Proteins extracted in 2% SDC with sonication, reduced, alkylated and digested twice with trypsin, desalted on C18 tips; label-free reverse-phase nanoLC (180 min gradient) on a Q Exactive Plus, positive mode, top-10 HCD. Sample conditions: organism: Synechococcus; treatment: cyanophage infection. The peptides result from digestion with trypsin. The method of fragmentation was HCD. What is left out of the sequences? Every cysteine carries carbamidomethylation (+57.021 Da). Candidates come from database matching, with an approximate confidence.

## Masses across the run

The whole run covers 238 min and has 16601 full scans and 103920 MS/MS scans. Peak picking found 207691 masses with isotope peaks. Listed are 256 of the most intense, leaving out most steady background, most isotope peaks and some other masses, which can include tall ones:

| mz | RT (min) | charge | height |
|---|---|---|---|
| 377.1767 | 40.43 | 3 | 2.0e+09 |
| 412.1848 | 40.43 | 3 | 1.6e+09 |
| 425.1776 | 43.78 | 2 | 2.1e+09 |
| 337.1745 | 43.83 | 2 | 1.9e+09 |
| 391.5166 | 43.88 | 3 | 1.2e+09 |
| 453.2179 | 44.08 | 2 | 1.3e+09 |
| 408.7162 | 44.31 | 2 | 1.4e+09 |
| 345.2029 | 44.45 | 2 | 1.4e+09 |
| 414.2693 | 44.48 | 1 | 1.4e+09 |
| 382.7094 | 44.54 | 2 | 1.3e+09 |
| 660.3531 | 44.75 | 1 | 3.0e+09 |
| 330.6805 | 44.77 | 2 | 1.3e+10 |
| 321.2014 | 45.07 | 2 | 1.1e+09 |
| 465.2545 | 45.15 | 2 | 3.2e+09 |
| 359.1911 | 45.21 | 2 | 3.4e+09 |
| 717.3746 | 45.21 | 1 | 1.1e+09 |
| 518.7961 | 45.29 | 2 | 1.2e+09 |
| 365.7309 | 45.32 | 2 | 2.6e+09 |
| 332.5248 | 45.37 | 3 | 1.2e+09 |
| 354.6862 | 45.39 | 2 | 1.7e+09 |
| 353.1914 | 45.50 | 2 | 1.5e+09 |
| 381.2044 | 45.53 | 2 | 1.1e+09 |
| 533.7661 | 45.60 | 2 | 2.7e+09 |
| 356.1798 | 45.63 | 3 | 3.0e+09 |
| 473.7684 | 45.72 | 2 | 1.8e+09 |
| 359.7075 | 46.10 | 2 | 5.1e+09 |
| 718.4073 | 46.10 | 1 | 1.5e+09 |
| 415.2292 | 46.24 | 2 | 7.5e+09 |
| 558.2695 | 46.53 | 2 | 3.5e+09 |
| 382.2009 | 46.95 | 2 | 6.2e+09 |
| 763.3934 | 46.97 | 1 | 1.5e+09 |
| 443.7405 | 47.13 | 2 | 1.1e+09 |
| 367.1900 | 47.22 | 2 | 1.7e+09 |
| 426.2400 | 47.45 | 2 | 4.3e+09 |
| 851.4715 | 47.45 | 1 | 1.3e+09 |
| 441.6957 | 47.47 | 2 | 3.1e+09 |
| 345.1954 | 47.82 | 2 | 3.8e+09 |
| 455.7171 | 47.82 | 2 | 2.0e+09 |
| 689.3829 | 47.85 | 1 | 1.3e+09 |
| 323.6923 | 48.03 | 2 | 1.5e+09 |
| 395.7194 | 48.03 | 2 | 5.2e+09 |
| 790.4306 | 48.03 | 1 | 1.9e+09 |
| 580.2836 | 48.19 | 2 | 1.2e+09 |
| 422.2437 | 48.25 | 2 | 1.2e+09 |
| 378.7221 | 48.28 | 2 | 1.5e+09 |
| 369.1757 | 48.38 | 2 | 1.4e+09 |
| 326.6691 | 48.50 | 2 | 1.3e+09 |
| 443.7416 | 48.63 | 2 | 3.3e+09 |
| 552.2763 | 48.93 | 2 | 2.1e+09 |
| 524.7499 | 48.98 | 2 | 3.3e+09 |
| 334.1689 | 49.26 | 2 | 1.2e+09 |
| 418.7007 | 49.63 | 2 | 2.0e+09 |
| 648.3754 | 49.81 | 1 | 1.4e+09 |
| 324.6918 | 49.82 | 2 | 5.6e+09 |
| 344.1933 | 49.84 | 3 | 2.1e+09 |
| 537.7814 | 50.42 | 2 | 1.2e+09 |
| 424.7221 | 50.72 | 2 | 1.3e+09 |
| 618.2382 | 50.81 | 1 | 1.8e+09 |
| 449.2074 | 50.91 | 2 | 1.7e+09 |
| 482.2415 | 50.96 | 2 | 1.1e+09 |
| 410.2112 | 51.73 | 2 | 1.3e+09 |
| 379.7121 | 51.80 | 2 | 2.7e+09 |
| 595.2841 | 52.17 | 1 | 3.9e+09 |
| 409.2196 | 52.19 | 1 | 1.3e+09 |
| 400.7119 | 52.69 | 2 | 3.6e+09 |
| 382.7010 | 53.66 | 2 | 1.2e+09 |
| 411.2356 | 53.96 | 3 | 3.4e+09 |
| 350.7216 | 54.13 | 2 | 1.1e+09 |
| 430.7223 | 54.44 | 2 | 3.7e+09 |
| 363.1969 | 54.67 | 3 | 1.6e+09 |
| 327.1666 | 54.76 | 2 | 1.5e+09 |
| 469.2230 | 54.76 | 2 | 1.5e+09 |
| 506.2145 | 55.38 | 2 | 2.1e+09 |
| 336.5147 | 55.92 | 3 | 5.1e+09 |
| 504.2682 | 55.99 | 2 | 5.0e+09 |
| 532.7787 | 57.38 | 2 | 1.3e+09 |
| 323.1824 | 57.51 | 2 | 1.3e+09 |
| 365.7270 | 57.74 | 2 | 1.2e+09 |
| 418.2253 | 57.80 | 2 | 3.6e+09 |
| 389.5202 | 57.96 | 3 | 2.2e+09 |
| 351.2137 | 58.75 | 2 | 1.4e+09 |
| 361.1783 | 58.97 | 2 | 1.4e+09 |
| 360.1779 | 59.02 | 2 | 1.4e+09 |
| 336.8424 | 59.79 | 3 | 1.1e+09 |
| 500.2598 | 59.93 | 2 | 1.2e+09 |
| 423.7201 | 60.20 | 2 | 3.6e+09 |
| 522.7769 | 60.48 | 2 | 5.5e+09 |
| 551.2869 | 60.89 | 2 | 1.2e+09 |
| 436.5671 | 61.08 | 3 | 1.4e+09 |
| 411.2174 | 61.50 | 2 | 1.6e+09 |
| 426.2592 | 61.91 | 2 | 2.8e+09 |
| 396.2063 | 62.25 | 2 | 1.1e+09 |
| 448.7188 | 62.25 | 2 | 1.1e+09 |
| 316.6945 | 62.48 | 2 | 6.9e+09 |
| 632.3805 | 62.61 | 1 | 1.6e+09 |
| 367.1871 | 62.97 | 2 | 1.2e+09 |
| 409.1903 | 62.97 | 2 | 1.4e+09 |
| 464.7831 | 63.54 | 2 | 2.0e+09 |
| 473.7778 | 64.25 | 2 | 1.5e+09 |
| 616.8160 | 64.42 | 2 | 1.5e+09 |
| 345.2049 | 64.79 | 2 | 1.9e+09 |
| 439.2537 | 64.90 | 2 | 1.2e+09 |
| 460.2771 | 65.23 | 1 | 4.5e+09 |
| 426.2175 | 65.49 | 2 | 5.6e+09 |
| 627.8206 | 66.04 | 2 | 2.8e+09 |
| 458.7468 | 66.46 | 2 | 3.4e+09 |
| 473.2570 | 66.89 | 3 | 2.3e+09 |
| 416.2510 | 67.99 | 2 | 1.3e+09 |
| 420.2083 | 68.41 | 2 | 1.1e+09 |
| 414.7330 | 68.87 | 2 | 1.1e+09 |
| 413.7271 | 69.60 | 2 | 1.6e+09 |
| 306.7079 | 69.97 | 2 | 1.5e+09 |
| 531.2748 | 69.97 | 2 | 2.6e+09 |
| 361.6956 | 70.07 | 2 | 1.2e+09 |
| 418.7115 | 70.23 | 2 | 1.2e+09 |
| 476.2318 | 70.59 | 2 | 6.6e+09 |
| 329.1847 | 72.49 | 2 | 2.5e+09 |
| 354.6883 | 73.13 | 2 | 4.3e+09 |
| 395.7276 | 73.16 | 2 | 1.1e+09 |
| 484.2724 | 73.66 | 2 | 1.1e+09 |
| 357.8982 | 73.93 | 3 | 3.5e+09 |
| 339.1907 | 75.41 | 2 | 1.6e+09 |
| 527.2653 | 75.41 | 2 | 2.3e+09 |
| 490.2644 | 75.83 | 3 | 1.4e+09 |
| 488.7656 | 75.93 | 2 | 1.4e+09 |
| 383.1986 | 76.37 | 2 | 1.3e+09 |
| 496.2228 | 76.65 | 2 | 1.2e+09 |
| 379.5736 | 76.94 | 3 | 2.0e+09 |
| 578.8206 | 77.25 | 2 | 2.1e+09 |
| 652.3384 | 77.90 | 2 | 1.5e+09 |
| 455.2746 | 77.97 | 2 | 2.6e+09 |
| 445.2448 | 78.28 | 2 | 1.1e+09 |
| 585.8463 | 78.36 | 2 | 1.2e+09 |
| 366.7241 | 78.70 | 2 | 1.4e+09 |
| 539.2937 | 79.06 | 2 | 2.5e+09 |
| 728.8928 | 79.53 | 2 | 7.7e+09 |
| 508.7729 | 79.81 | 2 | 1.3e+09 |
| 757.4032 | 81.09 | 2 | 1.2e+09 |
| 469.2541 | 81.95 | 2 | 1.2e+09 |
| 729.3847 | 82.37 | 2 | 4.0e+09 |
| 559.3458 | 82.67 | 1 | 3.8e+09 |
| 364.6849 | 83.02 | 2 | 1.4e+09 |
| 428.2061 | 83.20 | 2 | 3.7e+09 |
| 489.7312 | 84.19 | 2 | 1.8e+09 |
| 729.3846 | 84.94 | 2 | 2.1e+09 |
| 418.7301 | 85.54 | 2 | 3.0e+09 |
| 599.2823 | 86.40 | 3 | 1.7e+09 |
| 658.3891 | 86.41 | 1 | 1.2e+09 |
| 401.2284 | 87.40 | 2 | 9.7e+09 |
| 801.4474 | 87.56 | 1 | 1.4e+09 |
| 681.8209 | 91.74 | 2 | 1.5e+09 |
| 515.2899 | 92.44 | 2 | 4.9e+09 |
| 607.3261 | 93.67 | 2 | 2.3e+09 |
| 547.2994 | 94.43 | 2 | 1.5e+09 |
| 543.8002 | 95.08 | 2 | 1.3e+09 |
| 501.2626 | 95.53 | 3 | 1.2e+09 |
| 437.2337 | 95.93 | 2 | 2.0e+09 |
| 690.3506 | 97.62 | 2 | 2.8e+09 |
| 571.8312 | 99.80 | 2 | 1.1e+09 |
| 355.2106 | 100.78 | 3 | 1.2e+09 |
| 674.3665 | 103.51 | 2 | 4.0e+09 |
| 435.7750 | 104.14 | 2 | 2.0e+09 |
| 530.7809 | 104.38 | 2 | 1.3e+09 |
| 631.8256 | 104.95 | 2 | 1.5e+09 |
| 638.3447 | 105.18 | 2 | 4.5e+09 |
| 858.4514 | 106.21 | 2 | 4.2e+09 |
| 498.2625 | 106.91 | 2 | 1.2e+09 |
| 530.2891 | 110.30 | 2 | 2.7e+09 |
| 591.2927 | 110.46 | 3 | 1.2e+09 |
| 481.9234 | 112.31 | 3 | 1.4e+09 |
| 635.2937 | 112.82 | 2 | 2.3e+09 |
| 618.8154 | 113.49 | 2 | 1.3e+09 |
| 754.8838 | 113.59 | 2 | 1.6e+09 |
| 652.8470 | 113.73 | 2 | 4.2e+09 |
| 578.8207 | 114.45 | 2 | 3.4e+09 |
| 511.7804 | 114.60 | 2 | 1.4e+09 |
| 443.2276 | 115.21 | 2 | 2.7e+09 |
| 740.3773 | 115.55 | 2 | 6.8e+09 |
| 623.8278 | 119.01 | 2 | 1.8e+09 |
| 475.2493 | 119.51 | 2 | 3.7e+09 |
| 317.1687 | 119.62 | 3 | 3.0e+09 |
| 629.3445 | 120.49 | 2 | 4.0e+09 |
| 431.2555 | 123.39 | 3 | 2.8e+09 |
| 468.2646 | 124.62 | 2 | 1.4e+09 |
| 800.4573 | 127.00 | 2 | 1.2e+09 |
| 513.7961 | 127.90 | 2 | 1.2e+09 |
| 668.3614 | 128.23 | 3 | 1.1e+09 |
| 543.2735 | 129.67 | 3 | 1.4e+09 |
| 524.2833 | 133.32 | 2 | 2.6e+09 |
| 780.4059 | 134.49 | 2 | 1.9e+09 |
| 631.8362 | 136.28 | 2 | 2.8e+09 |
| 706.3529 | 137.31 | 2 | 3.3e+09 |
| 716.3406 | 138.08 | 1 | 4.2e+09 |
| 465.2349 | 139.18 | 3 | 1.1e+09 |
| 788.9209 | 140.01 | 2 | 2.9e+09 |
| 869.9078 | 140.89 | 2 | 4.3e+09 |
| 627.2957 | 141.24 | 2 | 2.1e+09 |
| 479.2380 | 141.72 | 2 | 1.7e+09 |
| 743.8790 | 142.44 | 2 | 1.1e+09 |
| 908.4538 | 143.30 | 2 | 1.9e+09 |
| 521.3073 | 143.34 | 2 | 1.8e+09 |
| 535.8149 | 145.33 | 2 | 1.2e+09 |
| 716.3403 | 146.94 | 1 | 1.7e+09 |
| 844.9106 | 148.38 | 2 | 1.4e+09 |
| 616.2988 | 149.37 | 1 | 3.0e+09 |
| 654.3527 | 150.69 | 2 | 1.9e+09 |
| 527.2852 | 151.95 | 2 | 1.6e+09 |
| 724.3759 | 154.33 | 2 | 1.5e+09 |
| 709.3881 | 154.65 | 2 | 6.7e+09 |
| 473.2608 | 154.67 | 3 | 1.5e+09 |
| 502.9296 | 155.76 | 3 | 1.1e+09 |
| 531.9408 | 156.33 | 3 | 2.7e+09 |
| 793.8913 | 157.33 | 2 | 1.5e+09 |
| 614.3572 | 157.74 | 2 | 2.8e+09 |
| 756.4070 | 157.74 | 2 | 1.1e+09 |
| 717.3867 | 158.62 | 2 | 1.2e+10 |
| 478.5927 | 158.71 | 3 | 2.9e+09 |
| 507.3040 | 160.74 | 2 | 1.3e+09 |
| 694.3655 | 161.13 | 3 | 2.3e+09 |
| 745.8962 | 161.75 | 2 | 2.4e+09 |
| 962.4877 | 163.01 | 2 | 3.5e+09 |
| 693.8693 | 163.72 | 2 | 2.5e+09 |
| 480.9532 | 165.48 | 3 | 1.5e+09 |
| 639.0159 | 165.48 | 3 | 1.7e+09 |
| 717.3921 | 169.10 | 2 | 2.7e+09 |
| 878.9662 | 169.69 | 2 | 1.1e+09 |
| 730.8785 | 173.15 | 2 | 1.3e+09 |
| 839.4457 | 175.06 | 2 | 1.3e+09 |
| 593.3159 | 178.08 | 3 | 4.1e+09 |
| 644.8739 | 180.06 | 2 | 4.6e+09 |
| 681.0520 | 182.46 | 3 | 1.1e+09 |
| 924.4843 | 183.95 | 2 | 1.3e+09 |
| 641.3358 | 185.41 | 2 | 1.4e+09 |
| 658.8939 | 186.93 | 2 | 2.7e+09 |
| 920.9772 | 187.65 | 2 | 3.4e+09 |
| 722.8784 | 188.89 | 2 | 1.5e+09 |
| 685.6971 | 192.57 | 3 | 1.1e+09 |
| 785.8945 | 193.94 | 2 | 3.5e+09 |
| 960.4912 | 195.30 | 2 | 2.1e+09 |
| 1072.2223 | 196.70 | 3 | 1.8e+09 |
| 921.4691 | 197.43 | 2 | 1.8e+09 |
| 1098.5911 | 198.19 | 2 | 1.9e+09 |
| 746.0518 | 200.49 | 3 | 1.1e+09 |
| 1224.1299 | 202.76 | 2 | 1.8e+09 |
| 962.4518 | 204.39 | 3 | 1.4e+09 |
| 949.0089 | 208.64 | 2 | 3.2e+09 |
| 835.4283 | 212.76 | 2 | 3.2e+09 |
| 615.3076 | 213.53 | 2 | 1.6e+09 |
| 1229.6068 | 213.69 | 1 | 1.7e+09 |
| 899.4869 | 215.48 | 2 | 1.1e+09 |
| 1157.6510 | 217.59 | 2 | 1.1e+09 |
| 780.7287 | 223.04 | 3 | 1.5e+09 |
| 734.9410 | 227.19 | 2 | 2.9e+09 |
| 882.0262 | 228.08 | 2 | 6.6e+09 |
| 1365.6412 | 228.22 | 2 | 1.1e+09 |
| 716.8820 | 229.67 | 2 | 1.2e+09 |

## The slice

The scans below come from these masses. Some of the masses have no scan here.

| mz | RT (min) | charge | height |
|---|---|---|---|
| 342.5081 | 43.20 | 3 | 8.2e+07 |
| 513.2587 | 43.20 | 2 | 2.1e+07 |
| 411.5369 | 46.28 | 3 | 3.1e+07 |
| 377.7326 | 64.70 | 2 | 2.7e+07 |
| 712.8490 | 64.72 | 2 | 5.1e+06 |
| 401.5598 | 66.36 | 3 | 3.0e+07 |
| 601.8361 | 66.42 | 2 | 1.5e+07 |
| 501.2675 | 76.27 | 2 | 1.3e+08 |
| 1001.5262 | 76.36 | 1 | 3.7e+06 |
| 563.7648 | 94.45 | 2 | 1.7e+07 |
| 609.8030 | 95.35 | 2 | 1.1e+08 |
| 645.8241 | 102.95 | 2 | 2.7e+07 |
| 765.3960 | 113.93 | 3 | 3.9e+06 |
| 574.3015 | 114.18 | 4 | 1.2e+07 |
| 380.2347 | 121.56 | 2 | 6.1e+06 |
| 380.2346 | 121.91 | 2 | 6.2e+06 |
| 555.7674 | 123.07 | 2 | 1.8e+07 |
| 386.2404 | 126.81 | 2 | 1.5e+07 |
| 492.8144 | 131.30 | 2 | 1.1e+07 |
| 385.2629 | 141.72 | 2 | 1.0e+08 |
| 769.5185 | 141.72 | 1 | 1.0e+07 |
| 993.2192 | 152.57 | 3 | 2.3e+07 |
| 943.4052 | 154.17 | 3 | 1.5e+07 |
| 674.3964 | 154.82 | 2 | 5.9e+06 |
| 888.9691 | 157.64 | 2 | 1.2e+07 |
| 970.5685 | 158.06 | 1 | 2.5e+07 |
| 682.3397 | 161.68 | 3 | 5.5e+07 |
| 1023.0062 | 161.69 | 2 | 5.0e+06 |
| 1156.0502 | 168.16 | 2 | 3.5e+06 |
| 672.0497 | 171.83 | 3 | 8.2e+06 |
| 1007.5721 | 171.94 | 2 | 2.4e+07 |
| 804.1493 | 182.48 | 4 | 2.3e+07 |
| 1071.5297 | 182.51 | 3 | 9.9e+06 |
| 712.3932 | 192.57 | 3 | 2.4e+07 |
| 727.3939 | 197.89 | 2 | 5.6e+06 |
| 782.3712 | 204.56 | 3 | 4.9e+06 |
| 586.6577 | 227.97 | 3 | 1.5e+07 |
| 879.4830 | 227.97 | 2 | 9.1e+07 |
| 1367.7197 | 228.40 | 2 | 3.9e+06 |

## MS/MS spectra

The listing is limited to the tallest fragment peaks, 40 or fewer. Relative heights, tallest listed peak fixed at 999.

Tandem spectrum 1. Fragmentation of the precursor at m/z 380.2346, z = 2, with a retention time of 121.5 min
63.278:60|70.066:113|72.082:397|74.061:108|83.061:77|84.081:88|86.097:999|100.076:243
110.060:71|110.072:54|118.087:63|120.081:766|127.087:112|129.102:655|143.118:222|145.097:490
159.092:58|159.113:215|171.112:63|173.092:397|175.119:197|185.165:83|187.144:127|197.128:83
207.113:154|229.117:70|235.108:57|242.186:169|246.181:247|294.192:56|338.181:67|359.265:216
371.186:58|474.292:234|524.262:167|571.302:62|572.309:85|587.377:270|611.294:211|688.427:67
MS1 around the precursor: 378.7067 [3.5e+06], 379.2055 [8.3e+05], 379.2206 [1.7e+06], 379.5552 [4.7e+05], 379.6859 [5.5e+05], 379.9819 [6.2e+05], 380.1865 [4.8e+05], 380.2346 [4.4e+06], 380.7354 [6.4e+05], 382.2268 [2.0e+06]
Fragment matches:
118.087: y1
246.181: y2
359.265: y3
474.292: y4
587.377: y5
294.192: y5++
688.427: y6
173.092: b2
100.076: y1-H2O
145.097: a2
229.117: int(LD)
242.186: int(LK)
72.082: imm V
74.061: imm T
84.081: imm K-NH3
86.097: imm L/I
Candidates, best first: {"ATLDLKV": 0.99}

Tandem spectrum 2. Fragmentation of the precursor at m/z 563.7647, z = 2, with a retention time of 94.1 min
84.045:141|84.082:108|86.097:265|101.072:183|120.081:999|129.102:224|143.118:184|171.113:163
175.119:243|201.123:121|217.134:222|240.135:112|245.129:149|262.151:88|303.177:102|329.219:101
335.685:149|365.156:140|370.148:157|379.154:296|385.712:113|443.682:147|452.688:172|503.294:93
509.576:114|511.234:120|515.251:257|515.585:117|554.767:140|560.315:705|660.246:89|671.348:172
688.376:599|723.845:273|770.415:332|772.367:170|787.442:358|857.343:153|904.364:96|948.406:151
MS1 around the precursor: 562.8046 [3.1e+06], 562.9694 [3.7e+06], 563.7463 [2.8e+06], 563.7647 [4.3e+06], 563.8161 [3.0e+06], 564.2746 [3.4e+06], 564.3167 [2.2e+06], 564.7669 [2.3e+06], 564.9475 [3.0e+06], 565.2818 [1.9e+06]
Fragment matches:
175.119: y1
857.343: y7
171.113: b2
143.118: a2
554.767: precursor-H2O++
84.045: imm E-H2O
86.097: imm L/I
Candidates, best first: {"GLVDYEGAM(ox)R": 0.90}

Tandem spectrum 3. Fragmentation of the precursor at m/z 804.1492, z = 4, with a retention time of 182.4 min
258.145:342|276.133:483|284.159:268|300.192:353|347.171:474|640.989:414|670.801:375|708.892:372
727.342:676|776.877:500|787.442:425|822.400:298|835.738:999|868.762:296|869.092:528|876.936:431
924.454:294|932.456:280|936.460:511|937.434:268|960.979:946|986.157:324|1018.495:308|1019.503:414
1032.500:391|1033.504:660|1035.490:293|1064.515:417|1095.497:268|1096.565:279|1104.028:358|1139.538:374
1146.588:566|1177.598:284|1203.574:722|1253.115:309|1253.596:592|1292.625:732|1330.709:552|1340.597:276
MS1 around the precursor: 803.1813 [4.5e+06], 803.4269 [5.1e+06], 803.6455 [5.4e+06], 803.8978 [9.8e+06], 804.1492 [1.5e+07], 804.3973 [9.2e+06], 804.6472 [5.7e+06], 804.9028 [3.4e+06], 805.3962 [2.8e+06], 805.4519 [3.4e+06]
Fragment matches:
822.400: y7
1095.497: y10
1340.597: y13
670.801: y13++
727.342: y14++
776.877: y15++
876.936: y17++
960.979: y19++
640.989: y19+++
1018.495: y20++
258.145: b3
1064.515: b11
1177.598: b12
1292.625: b13
300.192: int(SLV)
Candidates, best first: {"SAVANAEHNLGLDPASLVISSASADM(ox)GPSMKR with an M+1 precursor": 0.50, "SAVANAEHNLGLDPASLVISSASADMGPSM(ox)KR with an M+1 precursor": 0.40}
Too few site-determining ions to place the modification firmly.

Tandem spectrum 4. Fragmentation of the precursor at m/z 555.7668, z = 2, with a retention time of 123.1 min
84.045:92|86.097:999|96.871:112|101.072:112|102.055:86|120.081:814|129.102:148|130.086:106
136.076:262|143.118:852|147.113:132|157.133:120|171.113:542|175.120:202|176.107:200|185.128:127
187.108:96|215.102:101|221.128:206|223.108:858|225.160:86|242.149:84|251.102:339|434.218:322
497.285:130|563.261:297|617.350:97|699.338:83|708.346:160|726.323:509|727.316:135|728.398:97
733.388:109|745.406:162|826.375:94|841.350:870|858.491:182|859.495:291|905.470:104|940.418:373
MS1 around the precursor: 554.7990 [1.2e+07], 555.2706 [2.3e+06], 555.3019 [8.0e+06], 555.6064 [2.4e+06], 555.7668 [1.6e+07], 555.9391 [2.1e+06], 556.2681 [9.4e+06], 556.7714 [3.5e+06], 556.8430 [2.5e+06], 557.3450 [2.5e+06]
Relative to scan 2, this peptide measures about 16.00 Da lighter. Shared peaks include that scan's b2 and y1. Shifted by that mass: scan 2's y7 to 841.350.
Fragment matches:
175.120: y1
434.218: y4
563.261: y5
726.323: y6
841.350: y7
940.418: y8
171.113: b2
143.118: a2
187.108: int(VD-CO)
215.102: int(VD)
84.045: imm E-H2O
86.097: imm L/I
102.055: imm E
136.076: imm Y
Candidates, best first: {"GLVDYEGAMR": 0.99}

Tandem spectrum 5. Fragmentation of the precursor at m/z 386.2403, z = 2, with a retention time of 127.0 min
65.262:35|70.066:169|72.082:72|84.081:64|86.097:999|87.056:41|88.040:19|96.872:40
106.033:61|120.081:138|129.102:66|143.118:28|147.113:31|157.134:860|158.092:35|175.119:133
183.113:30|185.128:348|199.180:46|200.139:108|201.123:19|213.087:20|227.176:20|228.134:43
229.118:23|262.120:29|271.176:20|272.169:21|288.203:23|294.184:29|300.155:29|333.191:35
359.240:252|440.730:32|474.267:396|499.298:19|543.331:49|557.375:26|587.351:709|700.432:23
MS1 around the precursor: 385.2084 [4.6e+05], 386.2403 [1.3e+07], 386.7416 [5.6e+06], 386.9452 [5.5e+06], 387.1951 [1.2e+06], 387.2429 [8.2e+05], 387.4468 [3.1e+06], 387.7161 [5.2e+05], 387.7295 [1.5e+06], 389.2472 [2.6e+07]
Fragment matches:
175.119: y1
288.203: y2
359.240: y3
474.267: y4
587.351: y5
700.432: y6
185.128: b2
158.092: y1-NH3
271.176: y2-NH3
157.134: a2
199.180: int(LL-CO)
201.123: int(LD-CO)
227.176: int(LL)
229.118: int(LD)
300.155: int(LDA)
86.097: imm L/I
88.040: imm D
Candidates, best first: {"ALLDAIR": 0.99}

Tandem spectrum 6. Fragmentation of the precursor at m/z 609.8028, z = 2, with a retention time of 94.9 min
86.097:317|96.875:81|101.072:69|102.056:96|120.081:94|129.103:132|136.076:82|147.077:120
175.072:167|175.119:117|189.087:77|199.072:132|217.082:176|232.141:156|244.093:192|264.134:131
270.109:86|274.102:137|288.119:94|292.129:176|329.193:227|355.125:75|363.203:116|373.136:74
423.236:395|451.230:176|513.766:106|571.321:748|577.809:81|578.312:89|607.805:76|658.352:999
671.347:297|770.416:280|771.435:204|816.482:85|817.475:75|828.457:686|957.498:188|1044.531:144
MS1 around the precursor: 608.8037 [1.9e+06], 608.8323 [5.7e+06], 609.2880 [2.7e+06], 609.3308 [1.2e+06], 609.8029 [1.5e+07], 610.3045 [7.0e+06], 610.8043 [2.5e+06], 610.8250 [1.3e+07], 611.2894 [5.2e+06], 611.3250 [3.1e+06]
Fragment matches:
175.119: y1
232.141: y2
571.321: y5
658.352: y6
771.435: y7
828.457: y8
957.498: y9
1044.531: y10
175.072: b2
513.766: y10-H2O++
244.093: b3-H2O
373.136: b4-H2O
147.077: a2
189.087: int(SE-CO)
199.072: int(SE-H2O)
217.082: int(SE)
274.102: int(SEG)
86.097: imm L/I
102.056: imm E
Candidates, best first: {"SSSEGLSPLEGR": 0.99}

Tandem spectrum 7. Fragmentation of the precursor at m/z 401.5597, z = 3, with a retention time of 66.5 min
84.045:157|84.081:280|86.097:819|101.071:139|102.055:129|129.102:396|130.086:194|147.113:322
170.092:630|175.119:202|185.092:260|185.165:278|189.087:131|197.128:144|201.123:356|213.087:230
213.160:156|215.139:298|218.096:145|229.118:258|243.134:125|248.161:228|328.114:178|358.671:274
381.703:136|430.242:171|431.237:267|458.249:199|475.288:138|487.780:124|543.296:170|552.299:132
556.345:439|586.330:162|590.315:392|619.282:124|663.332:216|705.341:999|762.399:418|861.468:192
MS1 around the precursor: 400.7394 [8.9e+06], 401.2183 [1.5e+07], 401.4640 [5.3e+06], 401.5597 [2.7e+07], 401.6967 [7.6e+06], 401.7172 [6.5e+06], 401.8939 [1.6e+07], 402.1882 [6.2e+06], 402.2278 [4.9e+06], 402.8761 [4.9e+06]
Fragment matches:
147.113: y1
663.332: y6
762.399: y7
381.703: y7++
861.468: y8
431.237: y8++
487.780: y9++
552.299: y10++
229.118: b2
129.102: y1-H2O
130.086: y1-NH3
543.296: y10-H2O++
201.123: a2
84.045: imm E-H2O
84.081: imm K-NH3
86.097: imm L/I
102.055: imm E
Candidates, best first: {"VEIVVEKDGSK": 0.99}

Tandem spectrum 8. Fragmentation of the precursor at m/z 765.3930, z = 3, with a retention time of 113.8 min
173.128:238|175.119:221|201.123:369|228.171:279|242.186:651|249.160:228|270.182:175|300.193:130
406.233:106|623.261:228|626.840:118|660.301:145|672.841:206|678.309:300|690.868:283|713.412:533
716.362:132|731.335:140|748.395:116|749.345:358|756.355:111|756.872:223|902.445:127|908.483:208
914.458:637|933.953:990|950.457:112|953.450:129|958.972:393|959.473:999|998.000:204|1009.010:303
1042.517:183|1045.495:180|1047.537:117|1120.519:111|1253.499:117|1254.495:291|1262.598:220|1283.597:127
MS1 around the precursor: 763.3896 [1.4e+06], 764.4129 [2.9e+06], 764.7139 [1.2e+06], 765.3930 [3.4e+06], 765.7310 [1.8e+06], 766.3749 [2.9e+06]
Fragment matches:
175.119: y1
716.362: y6
914.458: y8
1042.517: y9
1262.598: y11
756.872: y13++
933.953: y17++
998.000: y18++
1047.537: y19++
201.123: b2
300.193: b3
626.840: b12++
690.868: b13++
173.128: a2
Candidates, best first: {"SIVKPGAEIHGYQPTPSDIER": 0.90}

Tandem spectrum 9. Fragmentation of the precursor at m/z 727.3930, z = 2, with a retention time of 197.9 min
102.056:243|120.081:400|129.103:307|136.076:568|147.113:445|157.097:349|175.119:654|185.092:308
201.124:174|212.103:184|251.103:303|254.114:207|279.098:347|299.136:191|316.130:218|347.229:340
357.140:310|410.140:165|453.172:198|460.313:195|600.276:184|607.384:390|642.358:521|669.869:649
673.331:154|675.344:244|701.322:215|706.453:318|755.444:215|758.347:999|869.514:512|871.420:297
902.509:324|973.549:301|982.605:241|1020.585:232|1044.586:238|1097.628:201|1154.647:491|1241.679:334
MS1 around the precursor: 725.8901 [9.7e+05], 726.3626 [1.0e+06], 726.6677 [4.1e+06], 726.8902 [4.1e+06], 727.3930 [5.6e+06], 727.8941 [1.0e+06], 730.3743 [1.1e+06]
Fragment matches:
147.113: y1
347.229: y3
460.313: y4
607.384: y5
706.453: y6
869.514: y7
982.605: y8
1097.628: y9
1154.647: y10
1241.679: y11
669.869: y12++
212.103: b3
299.136: b4
129.103: y1-H2O
453.172: b6-H2O
157.097: int(PS-CO)
185.092: int(PS)
201.124: int(TV)
357.140: int(PSGD)
120.081: imm F
136.076: imm Y
Candidates, best first: {"GGPSGDLYVFLTVK with an M+1 precursor": 0.99}

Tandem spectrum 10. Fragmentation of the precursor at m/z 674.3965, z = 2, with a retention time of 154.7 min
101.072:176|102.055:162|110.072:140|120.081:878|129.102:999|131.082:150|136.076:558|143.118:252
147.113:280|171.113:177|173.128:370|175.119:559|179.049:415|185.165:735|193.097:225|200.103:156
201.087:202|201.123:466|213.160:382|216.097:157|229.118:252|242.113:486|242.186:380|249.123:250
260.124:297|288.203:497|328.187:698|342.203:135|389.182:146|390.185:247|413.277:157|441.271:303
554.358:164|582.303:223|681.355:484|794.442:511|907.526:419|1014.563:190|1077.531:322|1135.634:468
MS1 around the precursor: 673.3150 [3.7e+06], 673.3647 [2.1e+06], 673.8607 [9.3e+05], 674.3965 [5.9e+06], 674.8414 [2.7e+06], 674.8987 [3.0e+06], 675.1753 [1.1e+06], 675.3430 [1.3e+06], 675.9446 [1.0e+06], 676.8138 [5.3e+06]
Fragment matches:
147.113: y1
681.355: y6
794.442: y7
907.526: y8
1135.634: y10
213.160: b2
328.187: b3
441.271: b4
554.358: b5
129.102: y1-H2O
185.165: a2
413.277: a4
342.203: int(DIL)
120.081: imm F
Candidates, best first: {"IVDILLGSDFKK": 0.99}

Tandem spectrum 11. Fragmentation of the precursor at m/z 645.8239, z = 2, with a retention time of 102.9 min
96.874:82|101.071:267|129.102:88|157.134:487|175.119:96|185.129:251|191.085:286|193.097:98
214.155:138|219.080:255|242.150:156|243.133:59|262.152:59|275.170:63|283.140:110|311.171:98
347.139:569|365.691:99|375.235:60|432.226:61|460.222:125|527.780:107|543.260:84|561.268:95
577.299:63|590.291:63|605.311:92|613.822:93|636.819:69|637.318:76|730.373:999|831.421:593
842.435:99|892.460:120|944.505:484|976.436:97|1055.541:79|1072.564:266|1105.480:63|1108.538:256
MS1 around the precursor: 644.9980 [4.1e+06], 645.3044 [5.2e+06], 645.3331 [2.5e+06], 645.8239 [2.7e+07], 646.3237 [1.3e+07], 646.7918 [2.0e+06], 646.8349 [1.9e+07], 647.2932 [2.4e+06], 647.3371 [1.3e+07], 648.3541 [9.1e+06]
Fragment matches:
175.119: y1
262.152: y2
375.235: y3
730.373: y6
365.691: y6++
831.421: y7
944.505: y8
1072.564: y9
219.080: b2
347.139: b3
460.222: b4
561.268: b5
1055.541: y9-NH3
527.780: y9-H2O++
283.140: b3-CH4SO
543.260: b5-H2O
191.085: a2
432.226: a4
613.822: precursor-CH4SO++
636.819: precursor-H2O++
214.155: int(QL-CO)
242.150: int(QL)
243.133: int(EL)
101.071: imm Q
637.318: precursor-H2O++ isotope
Candidates, best first: {"M(ox)AQLTPEELSR": 0.99}

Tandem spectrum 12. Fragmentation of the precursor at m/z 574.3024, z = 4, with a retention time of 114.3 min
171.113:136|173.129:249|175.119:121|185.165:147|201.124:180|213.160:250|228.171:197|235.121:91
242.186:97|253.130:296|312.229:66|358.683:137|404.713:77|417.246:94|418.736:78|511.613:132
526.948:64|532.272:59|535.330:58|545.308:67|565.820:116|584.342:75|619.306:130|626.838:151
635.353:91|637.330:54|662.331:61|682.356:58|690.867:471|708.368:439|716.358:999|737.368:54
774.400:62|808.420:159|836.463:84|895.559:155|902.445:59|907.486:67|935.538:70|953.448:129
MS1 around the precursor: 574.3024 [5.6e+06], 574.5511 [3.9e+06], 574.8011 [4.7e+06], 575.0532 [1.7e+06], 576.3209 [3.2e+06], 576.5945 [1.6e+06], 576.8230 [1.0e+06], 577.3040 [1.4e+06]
Same neutral mass as scan 8, in a different charge state. Recurring here: scan 8's b2, b12++, b13++, y1 and y6.
Fragment matches:
175.119: y1
417.246: y3
532.272: y4
619.306: y5
716.358: y6
358.683: y6++
201.124: b2
545.308: b11++
626.838: b12++
690.867: b13++
526.948: b15+++
682.356: b13-NH3++
173.129: a2
185.165: int(IV-CO)
213.160: int(IV)
228.171: int(VK)
Candidates, best first: {"SIVKPGAEIHGYQPTPSDIER": 0.90}

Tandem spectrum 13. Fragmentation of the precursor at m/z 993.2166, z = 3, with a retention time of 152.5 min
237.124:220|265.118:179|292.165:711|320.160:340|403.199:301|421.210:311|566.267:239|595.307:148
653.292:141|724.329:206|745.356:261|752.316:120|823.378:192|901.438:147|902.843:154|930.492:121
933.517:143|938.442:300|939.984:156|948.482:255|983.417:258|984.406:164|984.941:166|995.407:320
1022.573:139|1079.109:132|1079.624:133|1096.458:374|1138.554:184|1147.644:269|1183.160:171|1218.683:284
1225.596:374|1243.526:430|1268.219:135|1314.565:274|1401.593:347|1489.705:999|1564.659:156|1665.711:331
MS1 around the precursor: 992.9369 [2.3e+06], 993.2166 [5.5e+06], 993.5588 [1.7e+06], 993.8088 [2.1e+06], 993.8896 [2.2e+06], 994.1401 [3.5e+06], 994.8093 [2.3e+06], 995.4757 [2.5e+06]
Fragment matches:
1022.573: y19++
1079.109: y20++
1147.644: y21++
1183.160: y22++
1218.683: y23++
1268.219: y24++
933.517: b10
237.124: y5-H2O++
Candidates, best first: {"VGDGLVAAHIIARPHQEVEPALIVSGATR with an M+1 precursor": 0.90}

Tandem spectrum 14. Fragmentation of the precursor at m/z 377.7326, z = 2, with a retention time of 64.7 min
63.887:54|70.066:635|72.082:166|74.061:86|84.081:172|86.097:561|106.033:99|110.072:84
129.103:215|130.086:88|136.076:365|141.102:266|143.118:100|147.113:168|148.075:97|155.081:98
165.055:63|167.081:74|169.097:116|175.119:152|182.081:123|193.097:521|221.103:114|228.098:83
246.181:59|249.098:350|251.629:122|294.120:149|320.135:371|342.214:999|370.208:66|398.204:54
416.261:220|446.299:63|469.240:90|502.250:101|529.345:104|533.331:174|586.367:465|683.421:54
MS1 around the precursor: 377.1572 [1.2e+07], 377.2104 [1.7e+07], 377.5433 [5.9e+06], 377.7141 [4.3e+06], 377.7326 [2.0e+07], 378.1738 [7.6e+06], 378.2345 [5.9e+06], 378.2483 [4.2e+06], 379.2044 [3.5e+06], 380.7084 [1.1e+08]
Fragment matches:
175.119: y1
416.261: y3
529.345: y4
586.367: y5
683.421: y6
342.214: y6++
169.097: b2
141.102: a2
155.081: int(PG)
70.066: imm P
86.097: imm L/I
Candidates, best first: {"APGIIQR": 0.98}

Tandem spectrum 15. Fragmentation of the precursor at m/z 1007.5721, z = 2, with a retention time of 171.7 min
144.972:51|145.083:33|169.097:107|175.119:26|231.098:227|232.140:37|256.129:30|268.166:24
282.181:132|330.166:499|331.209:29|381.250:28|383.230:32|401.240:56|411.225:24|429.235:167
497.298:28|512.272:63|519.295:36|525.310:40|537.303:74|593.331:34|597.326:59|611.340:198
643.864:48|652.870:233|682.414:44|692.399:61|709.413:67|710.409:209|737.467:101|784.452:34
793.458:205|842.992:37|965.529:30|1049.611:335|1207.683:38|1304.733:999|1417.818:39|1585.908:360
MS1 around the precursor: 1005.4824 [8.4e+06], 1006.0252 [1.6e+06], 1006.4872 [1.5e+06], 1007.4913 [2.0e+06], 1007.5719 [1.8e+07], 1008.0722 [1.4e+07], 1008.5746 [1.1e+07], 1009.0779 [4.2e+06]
Fragment matches:
175.119: y1
232.140: y2
331.209: y3
737.467: y7
1049.611: y11
525.310: y11++
1207.683: y13
1304.733: y14
652.870: y14++
1417.818: y15
709.413: y15++
1585.908: y17
793.458: y17++
842.992: y18++
231.098: b2
330.166: b3
429.235: b4
597.326: b6
710.409: b7
965.529: b10
643.864: y14-H2O++
784.452: y17-H2O++
411.225: b4-H2O
692.399: b7-H2O
401.240: a4
682.414: a7
169.097: int(PA)
256.129: int(PGT)
268.166: int(VPA)
282.181: int(PAL)
381.250: int(VPAL)
537.303: int(PALPGT)
Candidates, best first: {"TEVVPALPGTPGGTPPVIVGR": 0.99}

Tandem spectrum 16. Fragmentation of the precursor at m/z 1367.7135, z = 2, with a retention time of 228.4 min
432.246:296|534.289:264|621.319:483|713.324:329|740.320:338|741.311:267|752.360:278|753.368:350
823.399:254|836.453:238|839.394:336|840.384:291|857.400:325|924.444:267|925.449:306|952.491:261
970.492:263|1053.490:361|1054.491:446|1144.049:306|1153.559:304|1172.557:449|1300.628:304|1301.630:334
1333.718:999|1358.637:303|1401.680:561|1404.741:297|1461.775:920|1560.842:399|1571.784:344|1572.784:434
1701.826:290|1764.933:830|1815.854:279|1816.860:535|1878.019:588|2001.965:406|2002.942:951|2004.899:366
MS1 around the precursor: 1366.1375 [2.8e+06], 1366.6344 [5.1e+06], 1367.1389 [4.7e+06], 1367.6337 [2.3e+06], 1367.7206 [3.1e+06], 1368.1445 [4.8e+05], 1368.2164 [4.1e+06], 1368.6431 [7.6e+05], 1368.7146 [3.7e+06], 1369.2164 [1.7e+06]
Fragment matches:
432.246: y4
836.453: y8
1333.718: y12
1404.741: y13
1461.775: y14
1560.842: y15
1764.933: y17
1878.019: y18
857.400: b9
970.492: b10
740.320: b8-H2O
741.311: b8-NH3
839.394: b9-H2O
Candidates, best first: {"ESVGNEAAVLGFVGAPWTLAAYVVEGK": 0.90}

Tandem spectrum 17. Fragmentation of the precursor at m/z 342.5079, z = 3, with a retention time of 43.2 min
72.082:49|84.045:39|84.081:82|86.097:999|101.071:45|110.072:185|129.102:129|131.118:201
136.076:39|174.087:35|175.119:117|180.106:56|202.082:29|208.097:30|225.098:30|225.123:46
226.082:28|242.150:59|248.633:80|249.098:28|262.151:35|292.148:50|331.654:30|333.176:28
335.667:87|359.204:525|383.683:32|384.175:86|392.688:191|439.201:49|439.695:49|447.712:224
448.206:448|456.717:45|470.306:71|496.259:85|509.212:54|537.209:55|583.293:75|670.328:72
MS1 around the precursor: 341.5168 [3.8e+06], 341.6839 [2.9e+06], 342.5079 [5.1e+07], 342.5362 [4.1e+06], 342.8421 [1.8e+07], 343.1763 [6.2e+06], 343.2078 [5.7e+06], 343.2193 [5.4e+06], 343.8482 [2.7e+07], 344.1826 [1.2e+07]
Fragment matches:
175.119: y1
262.151: y2
359.204: y3
180.106: y3++
496.259: y4
248.633: y4++
583.293: y5
292.148: y5++
670.328: y6
335.667: y6++
392.688: y7++
456.717: y8++
242.150: b2
383.683: y7-H2O++
384.175: y7-NH3++
447.712: y8-H2O++
448.206: y8-NH3++
225.123: b2-NH3
174.087: int(NS-CO)
202.082: int(NS)
225.098: int(SH)
84.045: imm Q-NH3
86.097: imm L/I
101.071: imm Q
110.072: imm H
Candidates, best first: {"LQNSSHPSR": 0.99}

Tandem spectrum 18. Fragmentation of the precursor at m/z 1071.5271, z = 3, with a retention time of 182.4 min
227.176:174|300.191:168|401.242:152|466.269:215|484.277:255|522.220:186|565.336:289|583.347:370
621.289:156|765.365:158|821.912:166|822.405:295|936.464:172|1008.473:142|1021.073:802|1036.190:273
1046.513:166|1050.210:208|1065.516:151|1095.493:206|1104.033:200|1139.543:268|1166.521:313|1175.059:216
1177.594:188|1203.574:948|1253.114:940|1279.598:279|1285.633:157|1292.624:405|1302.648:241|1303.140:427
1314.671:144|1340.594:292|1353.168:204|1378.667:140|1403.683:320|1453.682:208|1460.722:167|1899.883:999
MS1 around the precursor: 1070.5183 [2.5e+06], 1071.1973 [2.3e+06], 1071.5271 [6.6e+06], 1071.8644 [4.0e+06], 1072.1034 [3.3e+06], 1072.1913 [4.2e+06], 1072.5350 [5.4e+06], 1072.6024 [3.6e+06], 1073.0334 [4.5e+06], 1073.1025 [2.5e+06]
Fragment matches:
822.405: y7
1008.473: y9
1095.493: y10
1166.521: y11
1340.594: y13
1453.682: y14
1285.633: y25++
1177.594: b12
1292.624: b13
1460.722: b15
1046.513: b11-H2O
765.365: b16-H2O++
821.912: b17-H2O++
1065.516: precursor-H2O+++
300.191: int(SLV)
Candidates, best first: {"SAVANAEHNLGLDPASLVISSASADM(ox)GPSMKR": 0.50, "SAVANAEHNLGLDPASLVISSASADMGPSM(ox)KR": 0.40}
Too few site-determining ions to place the modification firmly.

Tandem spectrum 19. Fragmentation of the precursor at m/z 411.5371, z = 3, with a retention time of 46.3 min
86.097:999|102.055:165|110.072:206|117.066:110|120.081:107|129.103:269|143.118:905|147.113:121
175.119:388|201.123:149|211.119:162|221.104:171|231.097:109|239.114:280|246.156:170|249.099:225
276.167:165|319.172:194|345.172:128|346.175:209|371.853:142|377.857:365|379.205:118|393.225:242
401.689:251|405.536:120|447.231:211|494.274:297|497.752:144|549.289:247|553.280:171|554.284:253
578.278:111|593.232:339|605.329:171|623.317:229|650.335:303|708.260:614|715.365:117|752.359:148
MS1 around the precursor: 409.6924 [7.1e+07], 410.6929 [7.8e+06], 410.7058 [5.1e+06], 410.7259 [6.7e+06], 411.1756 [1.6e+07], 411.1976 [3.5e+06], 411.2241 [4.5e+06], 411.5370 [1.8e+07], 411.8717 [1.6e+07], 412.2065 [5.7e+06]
Fragment matches:
175.119: y1
246.156: y2
393.225: y3
494.274: y4
623.317: y5
752.359: y6
497.752: y8++
377.857: y9+++
239.114: b2
221.104: b2-H2O
211.119: a2
405.536: precursor-H2O+++
102.055: imm E
110.072: imm H
120.081: imm F
Candidates, best first: {"THNKEETFAR": 0.90}

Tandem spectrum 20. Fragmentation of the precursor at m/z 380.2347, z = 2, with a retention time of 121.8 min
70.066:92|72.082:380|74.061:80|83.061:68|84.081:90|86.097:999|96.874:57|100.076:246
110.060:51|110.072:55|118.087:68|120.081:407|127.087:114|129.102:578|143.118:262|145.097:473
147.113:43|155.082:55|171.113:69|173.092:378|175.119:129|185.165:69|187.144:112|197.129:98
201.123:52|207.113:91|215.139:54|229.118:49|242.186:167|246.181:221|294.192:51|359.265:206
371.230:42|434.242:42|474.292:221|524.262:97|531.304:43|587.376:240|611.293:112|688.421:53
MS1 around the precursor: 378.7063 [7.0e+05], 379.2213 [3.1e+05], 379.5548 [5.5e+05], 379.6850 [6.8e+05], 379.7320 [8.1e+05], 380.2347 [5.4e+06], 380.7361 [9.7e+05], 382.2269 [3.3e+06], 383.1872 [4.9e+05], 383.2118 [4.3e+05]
Same precursor as scan 1 and at about the same time. The peaks in common include that scan's b2, y1, y2, y3, y4, y5, y5++ and y6.
Fragment matches:
118.087: y1
246.181: y2
359.265: y3
474.292: y4
587.376: y5
294.192: y5++
688.421: y6
173.092: b2
100.076: y1-H2O
155.082: b2-H2O
145.097: a2
371.230: precursor-H2O++
187.144: int(TL-CO)
197.129: int(TL-H2O)
201.123: int(LD-CO)
215.139: int(TL)
229.118: int(LD)
242.186: int(LK)
72.082: imm V
74.061: imm T
84.081: imm K-NH3
86.097: imm L/I
Candidates, best first: {"ATLDLKV": 0.99}

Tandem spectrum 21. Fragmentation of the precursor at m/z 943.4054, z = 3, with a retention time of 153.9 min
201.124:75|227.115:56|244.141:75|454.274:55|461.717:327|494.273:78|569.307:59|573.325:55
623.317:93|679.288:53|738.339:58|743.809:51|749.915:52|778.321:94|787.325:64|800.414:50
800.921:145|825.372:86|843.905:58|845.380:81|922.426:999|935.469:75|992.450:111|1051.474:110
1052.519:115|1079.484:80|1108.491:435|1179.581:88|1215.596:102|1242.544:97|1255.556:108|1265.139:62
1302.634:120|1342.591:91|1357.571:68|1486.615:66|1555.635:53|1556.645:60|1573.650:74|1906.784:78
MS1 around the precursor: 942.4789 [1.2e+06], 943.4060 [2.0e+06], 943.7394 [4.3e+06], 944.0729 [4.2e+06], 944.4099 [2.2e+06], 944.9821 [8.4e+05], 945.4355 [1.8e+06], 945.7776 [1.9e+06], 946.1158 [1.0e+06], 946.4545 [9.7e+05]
Fragment matches:
494.273: y4
623.317: y5
738.339: y6
825.372: y7
922.426: y8
461.717: y8++
1051.474: y9
1108.491: y10
1255.556: y11
1342.591: y12
244.141: b2
454.274: b4
569.307: b5
845.380: b7
992.450: b8
1079.484: b9
1242.544: b10
1357.571: b11
679.288: b11++
1486.615: b12
743.809: b12++
1573.650: b13
787.325: b13++
1906.784: b16
227.115: b2-NH3
1555.635: b13-H2O
778.321: b13-H2O++
1556.645: b13-H2O isotope
Candidates, best first: {"SRPIDM(ox)EFSYDESFGEPSDEGYVR": 0.99}

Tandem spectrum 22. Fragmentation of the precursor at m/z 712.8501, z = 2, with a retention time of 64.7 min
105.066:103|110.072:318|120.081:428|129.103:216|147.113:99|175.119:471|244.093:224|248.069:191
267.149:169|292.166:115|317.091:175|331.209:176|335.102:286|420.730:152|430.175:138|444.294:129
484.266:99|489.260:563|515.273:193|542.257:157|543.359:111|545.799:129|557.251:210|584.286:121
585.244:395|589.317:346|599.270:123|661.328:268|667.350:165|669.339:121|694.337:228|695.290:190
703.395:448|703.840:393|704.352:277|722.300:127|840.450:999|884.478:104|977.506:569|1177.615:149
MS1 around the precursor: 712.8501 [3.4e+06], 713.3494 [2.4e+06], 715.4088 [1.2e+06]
Fragment matches:
175.119: y1
331.209: y3
444.294: y4
543.359: y5
703.395: y6
840.450: y7
420.730: y7++
977.506: y8
489.260: y8++
545.799: y9++
1177.615: y10
589.317: y10++
669.339: y11++
248.069: b2
335.102: b3
585.244: b5
722.300: b6
317.091: b3-H2O
430.175: b4-H2O
557.251: a5
703.840: precursor-H2O++
110.072: imm H
Candidates, best first: {"SCSIHHCVLGVR": 0.99}

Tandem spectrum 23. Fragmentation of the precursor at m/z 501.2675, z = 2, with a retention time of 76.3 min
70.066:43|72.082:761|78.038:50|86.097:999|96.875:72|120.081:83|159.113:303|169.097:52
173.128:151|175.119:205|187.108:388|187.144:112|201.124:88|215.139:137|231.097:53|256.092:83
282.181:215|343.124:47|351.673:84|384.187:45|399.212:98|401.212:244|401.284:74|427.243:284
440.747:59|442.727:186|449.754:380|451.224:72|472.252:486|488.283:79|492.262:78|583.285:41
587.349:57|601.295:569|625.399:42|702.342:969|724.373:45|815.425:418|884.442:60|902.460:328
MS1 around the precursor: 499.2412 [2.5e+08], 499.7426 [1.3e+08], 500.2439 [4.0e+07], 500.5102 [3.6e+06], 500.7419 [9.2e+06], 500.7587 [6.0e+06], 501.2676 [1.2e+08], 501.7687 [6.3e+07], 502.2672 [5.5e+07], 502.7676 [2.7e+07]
Fragment matches:
175.119: y1
401.212: y3
472.252: y4
601.295: y5
702.342: y6
351.673: y6++
815.425: y7
902.460: y8
187.108: b2
384.187: y3-NH3
583.285: y5-H2O
399.212: y7-H2O++
884.442: y8-H2O
442.727: y8-H2O++
169.097: b2-H2O
282.181: b3-H2O
159.113: a2
492.262: precursor-H2O++
173.128: int(SL-CO)
187.144: int(LT-CO)
201.124: int(SL)
215.139: int(LT)
231.097: int(TE)
70.066: imm P
72.082: imm V
86.097: imm L/I
Candidates, best first: {"VSLTEAPER": 0.99}

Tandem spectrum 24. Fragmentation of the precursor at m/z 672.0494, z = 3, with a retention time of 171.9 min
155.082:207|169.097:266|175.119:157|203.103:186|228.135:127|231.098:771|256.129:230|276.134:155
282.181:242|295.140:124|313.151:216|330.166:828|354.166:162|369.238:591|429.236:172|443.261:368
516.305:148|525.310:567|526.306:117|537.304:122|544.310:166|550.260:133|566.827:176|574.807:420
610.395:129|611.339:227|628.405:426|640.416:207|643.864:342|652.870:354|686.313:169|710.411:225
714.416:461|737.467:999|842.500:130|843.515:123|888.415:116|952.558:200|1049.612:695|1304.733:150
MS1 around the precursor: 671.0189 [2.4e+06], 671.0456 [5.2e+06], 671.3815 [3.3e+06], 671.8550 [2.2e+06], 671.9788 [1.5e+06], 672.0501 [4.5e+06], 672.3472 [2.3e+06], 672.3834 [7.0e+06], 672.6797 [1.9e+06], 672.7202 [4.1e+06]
Same neutral mass as scan 15, in a different charge state and at about the same time. The peaks in common include that scan's b4, b7, y1, y7, y11, y11++, y14 and y14++.
Fragment matches:
175.119: y1
640.416: y6
737.467: y7
369.238: y7++
952.558: y10
1049.612: y11
525.310: y11++
1304.733: y14
652.870: y14++
231.098: b2
330.166: b3
429.236: b4
710.411: b7
516.305: y11-H2O++
566.827: y12-H2O++
643.864: y14-H2O++
203.103: a2
155.082: int(PG)
169.097: int(PA)
256.129: int(PGT)
282.181: int(PAL)
313.151: int(GTPG)
537.304: int(PALPGT)
Candidates, best first: {"TEVVPALPGTPGGTPPVIVGR": 0.90}

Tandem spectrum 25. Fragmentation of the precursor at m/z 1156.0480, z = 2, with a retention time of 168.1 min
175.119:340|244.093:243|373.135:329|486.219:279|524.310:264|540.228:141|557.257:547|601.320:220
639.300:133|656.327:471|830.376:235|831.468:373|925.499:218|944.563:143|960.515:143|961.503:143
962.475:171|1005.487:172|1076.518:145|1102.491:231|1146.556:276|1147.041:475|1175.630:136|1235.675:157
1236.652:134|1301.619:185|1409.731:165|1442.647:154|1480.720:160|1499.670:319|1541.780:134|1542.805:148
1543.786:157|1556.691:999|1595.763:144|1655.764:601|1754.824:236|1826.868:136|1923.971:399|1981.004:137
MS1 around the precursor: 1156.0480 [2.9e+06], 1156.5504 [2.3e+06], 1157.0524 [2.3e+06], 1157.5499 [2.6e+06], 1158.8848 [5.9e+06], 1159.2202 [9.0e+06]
Fragment matches:
524.310: y4
1442.647: y13
1499.670: y14
1556.691: y15
1655.764: y16
1754.824: y17
244.093: b2
373.135: b3
486.219: b4
557.257: b5
656.327: b6
540.228: b5-NH3
639.300: b6-NH3
1147.041: precursor-H2O++
Candidates, best first: {"NEELAVVGGGDSACEEAVYLTK": 0.90}

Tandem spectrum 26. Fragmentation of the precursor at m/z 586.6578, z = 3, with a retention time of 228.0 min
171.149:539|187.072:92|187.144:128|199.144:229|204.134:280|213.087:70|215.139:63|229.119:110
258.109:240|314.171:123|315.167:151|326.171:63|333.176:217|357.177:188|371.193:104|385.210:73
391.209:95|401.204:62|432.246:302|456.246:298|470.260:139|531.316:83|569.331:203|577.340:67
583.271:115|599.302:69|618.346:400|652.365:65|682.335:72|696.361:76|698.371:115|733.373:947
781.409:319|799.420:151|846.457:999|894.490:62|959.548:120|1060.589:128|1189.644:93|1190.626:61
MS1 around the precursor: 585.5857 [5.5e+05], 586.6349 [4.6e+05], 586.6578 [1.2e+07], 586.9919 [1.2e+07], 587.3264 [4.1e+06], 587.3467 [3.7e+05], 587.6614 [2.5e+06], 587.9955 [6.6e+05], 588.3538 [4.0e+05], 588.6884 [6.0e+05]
Fragment matches:
204.134: y2
333.176: y3
432.246: y4
531.316: y5
618.346: y6
733.373: y7
846.457: y8
959.548: y9
1060.589: y10
199.144: b2
314.171: b3
385.210: b4
456.246: b5
569.331: b6
698.371: b7
799.420: b8
315.167: y3-H2O
781.409: b8-H2O
894.490: b9-H2O
171.149: a2
187.072: int(DA)
187.144: int(TI-CO)
215.139: int(TI)
229.119: int(ID)
258.109: int(DAA)
357.177: int(VDAA)
371.193: int(DAAI)
401.204: int(DSVV)
Candidates, best first: {"VVDAAIETIIDSVVEGK": 0.99}

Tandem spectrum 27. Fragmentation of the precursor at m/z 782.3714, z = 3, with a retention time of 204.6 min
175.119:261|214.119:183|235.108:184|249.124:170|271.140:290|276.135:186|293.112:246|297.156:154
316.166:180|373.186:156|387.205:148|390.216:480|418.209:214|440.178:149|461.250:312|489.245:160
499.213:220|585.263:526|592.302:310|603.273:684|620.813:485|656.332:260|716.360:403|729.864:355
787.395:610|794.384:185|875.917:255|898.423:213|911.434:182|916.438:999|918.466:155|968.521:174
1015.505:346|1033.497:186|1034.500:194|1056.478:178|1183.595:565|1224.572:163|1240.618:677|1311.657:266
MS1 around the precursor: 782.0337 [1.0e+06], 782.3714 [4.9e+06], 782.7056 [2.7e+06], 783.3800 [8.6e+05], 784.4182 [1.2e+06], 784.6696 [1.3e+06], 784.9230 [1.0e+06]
Fragment matches:
175.119: y1
1033.497: y9
1034.500: y17++
440.178: b3
418.209: y3-NH3
249.124: a2
Candidates, best first: {"EFYQQALFHFPELSDGPYR with an M+1 precursor": 0.35, "anything else": 0.65}

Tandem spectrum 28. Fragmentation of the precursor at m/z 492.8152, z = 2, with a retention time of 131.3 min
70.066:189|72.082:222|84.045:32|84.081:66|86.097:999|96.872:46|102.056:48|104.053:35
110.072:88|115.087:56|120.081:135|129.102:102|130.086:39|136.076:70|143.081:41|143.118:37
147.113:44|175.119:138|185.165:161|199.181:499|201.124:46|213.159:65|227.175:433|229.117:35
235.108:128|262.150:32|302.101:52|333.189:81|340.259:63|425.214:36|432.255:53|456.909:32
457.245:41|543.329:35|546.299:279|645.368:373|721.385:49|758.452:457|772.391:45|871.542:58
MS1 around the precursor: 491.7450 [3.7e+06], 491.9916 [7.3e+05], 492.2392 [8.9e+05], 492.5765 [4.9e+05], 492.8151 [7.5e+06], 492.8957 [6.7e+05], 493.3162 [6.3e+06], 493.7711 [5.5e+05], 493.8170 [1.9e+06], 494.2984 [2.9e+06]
Fragment matches:
175.119: y1
262.150: y2
333.189: y3
432.255: y4
546.299: y5
645.368: y6
758.452: y7
871.542: y8
227.175: b2
340.259: b3
199.181: a2
185.165: int(IV-CO)
213.159: int(IV)
72.082: imm V
86.097: imm L/I
Candidates, best first: {"LLIVNVASR": 0.99}

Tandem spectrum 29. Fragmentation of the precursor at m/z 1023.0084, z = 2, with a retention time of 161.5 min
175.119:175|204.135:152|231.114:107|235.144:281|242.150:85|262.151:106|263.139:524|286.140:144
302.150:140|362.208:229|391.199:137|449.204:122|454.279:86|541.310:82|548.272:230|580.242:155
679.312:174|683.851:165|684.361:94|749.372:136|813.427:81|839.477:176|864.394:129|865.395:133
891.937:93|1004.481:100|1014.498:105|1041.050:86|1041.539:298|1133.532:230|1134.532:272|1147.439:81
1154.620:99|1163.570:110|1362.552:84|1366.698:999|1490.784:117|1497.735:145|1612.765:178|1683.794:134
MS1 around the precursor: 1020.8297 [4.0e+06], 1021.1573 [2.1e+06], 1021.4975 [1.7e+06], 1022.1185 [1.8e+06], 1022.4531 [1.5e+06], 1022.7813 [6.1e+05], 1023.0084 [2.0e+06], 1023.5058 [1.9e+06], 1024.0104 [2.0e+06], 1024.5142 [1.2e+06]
Fragment matches:
204.135: y2
454.279: y4
541.310: y5
839.477: y8
1041.539: y10
1154.620: y11
1366.698: y13
683.851: y13++
1497.735: y14
749.372: y14++
1612.765: y15
1683.794: y16
891.937: y17++
263.139: b2
362.208: b3
548.272: b5
679.312: b6
1004.481: b9
235.144: a2
1014.498: precursor-NH3++
242.150: int(QL)
286.140: int(VAD)
449.204: int(YVAD)
Candidates, best first: {"VYVADMPDLSDGQLSHIGK": 0.99}

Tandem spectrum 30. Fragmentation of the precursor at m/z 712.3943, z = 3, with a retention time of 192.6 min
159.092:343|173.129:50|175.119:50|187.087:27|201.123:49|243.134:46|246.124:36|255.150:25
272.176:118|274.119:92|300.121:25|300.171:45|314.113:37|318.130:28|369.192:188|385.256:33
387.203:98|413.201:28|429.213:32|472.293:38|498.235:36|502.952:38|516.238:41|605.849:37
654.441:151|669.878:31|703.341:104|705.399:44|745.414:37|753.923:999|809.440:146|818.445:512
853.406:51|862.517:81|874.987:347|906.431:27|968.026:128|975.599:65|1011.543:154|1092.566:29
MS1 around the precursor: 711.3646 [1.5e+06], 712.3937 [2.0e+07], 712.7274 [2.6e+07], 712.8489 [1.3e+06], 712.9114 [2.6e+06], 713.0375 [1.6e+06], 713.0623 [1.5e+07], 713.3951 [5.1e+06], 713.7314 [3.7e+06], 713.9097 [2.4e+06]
Fragment matches:
175.119: y1
385.256: y3
654.441: y5
605.849: y10++
669.878: y11++
705.399: y12++
753.923: y13++
818.445: y14++
874.987: y15++
968.026: y16++
1011.543: y17++
201.123: b2
387.203: b3
745.414: y13-NH3++
809.440: y14-H2O++
369.192: b3-H2O
173.129: a2
243.134: int(IE)
246.124: int(SW-CO)
272.176: int(WI-CO)
274.119: int(SW)
300.171: int(WI)
429.213: int(WIE)
159.092: imm W
Candidates, best first: {"ISWIEPAQAELQDIRPLR": 0.99}

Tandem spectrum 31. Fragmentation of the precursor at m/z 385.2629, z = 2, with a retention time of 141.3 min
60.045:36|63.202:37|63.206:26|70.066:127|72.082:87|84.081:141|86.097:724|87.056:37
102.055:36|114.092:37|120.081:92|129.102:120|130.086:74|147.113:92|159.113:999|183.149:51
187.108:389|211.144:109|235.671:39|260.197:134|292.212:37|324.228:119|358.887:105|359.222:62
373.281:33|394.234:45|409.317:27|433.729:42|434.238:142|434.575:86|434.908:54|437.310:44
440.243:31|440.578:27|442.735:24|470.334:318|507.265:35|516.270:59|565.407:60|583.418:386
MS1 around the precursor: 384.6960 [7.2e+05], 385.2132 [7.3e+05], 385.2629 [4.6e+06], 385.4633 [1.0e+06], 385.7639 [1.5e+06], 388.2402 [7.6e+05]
Fragment matches:
147.113: y1
260.197: y2
373.281: y3
470.334: y4
235.671: y4++
583.418: y5
292.212: y5++
187.108: b2
129.102: y1-H2O
130.086: y1-NH3
60.045: a1
159.113: a2
183.149: int(LP-CO)
211.144: int(LP)
324.228: int(LPL)
437.310: int(LPLL)
70.066: imm P
72.082: imm V
84.081: imm K-NH3
86.097: imm L/I
Candidates, best first: {"SVLPLLK": 0.99}

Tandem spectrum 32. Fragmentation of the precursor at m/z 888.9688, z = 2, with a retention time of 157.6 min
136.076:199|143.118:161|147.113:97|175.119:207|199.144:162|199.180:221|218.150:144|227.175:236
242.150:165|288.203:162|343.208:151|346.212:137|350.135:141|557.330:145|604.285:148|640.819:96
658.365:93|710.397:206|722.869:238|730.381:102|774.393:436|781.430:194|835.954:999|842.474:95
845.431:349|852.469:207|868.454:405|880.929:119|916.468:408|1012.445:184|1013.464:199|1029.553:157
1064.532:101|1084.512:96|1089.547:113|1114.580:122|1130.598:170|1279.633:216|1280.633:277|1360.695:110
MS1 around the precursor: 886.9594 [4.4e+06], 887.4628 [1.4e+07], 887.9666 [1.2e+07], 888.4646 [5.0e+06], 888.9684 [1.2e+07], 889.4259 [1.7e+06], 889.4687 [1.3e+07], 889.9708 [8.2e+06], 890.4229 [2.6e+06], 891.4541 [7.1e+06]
Fragment matches:
175.119: y1
343.208: y3
604.285: y5
774.393: y7
845.431: y8
916.468: y9
1029.553: y10
1130.598: y11
1360.695: y13
199.144: b2
346.212: b3
710.397: y7-CH4SO
781.430: y8-CH4SO
852.469: y9-CH4SO
730.381: b7-H2O
242.150: int(AGI)
Candidates, best first: {"VVFATETLAAGINM(ox)PAR": 0.99}

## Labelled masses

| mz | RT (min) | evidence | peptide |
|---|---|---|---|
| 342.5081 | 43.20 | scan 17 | LQNSSHPSR |
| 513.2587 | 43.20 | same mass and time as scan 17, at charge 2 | LQNSSHPSR |
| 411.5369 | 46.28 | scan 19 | THNKEETFAR |
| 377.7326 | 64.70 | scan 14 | APGIIQR |
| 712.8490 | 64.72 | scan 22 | SCSIHHCVLGVR |
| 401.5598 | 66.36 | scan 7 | VEIVVEKDGSK |
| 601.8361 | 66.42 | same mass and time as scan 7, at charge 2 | VEIVVEKDGSK |
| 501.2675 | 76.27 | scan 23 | VSLTEAPER |
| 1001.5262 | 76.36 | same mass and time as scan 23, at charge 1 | VSLTEAPER |
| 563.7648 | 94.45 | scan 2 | GLVDYEGAM(ox)R |
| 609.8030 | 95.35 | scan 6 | SSSEGLSPLEGR |
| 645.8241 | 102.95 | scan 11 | M(ox)AQLTPEELSR |
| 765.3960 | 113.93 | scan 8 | SIVKPGAEIHGYQPTPSDIER |
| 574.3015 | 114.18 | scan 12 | SIVKPGAEIHGYQPTPSDIER |
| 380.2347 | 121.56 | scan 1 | ATLDLKV |
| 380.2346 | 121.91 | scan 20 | ATLDLKV |
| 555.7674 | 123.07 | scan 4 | GLVDYEGAMR |
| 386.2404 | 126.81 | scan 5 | ALLDAIR |
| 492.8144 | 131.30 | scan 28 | LLIVNVASR |
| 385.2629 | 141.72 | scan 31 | SVLPLLK |
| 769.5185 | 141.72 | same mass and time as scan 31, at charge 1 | SVLPLLK |
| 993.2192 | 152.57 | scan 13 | VGDGLVAAHIIARPHQEVEPALIVSGATR with an M+1 precursor |
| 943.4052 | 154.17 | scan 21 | SRPIDM(ox)EFSYDESFGEPSDEGYVR |
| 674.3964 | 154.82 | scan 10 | IVDILLGSDFKK |
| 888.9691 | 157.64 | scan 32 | VVFATETLAAGINM(ox)PAR |
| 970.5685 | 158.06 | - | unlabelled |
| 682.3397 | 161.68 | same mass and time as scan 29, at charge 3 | VYVADMPDLSDGQLSHIGK |
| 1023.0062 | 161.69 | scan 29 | VYVADMPDLSDGQLSHIGK |
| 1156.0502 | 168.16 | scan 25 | NEELAVVGGGDSACEEAVYLTK |
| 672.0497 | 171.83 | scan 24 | TEVVPALPGTPGGTPPVIVGR |
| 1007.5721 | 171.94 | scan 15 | TEVVPALPGTPGGTPPVIVGR |
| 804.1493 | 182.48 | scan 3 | SAVANAEHNLGLDPASLVISSASADM(ox)GPSMKR with an M+1 precursor (site uncertain) |
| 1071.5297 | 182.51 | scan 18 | SAVANAEHNLGLDPASLVISSASADM(ox)GPSMKR (site uncertain) |
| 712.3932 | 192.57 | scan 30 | ISWIEPAQAELQDIRPLR |
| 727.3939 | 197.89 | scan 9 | GGPSGDLYVFLTVK with an M+1 precursor |
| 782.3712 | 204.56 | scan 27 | EFYQQALFHFPELSDGPYR with an M+1 precursor (only a guess) |
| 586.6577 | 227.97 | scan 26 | VVDAAIETIIDSVVEGK |
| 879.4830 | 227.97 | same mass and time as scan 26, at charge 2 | VVDAAIETIIDSVVEGK |
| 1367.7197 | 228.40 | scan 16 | ESVGNEAAVLGFVGAPWTLAAYVVEGK |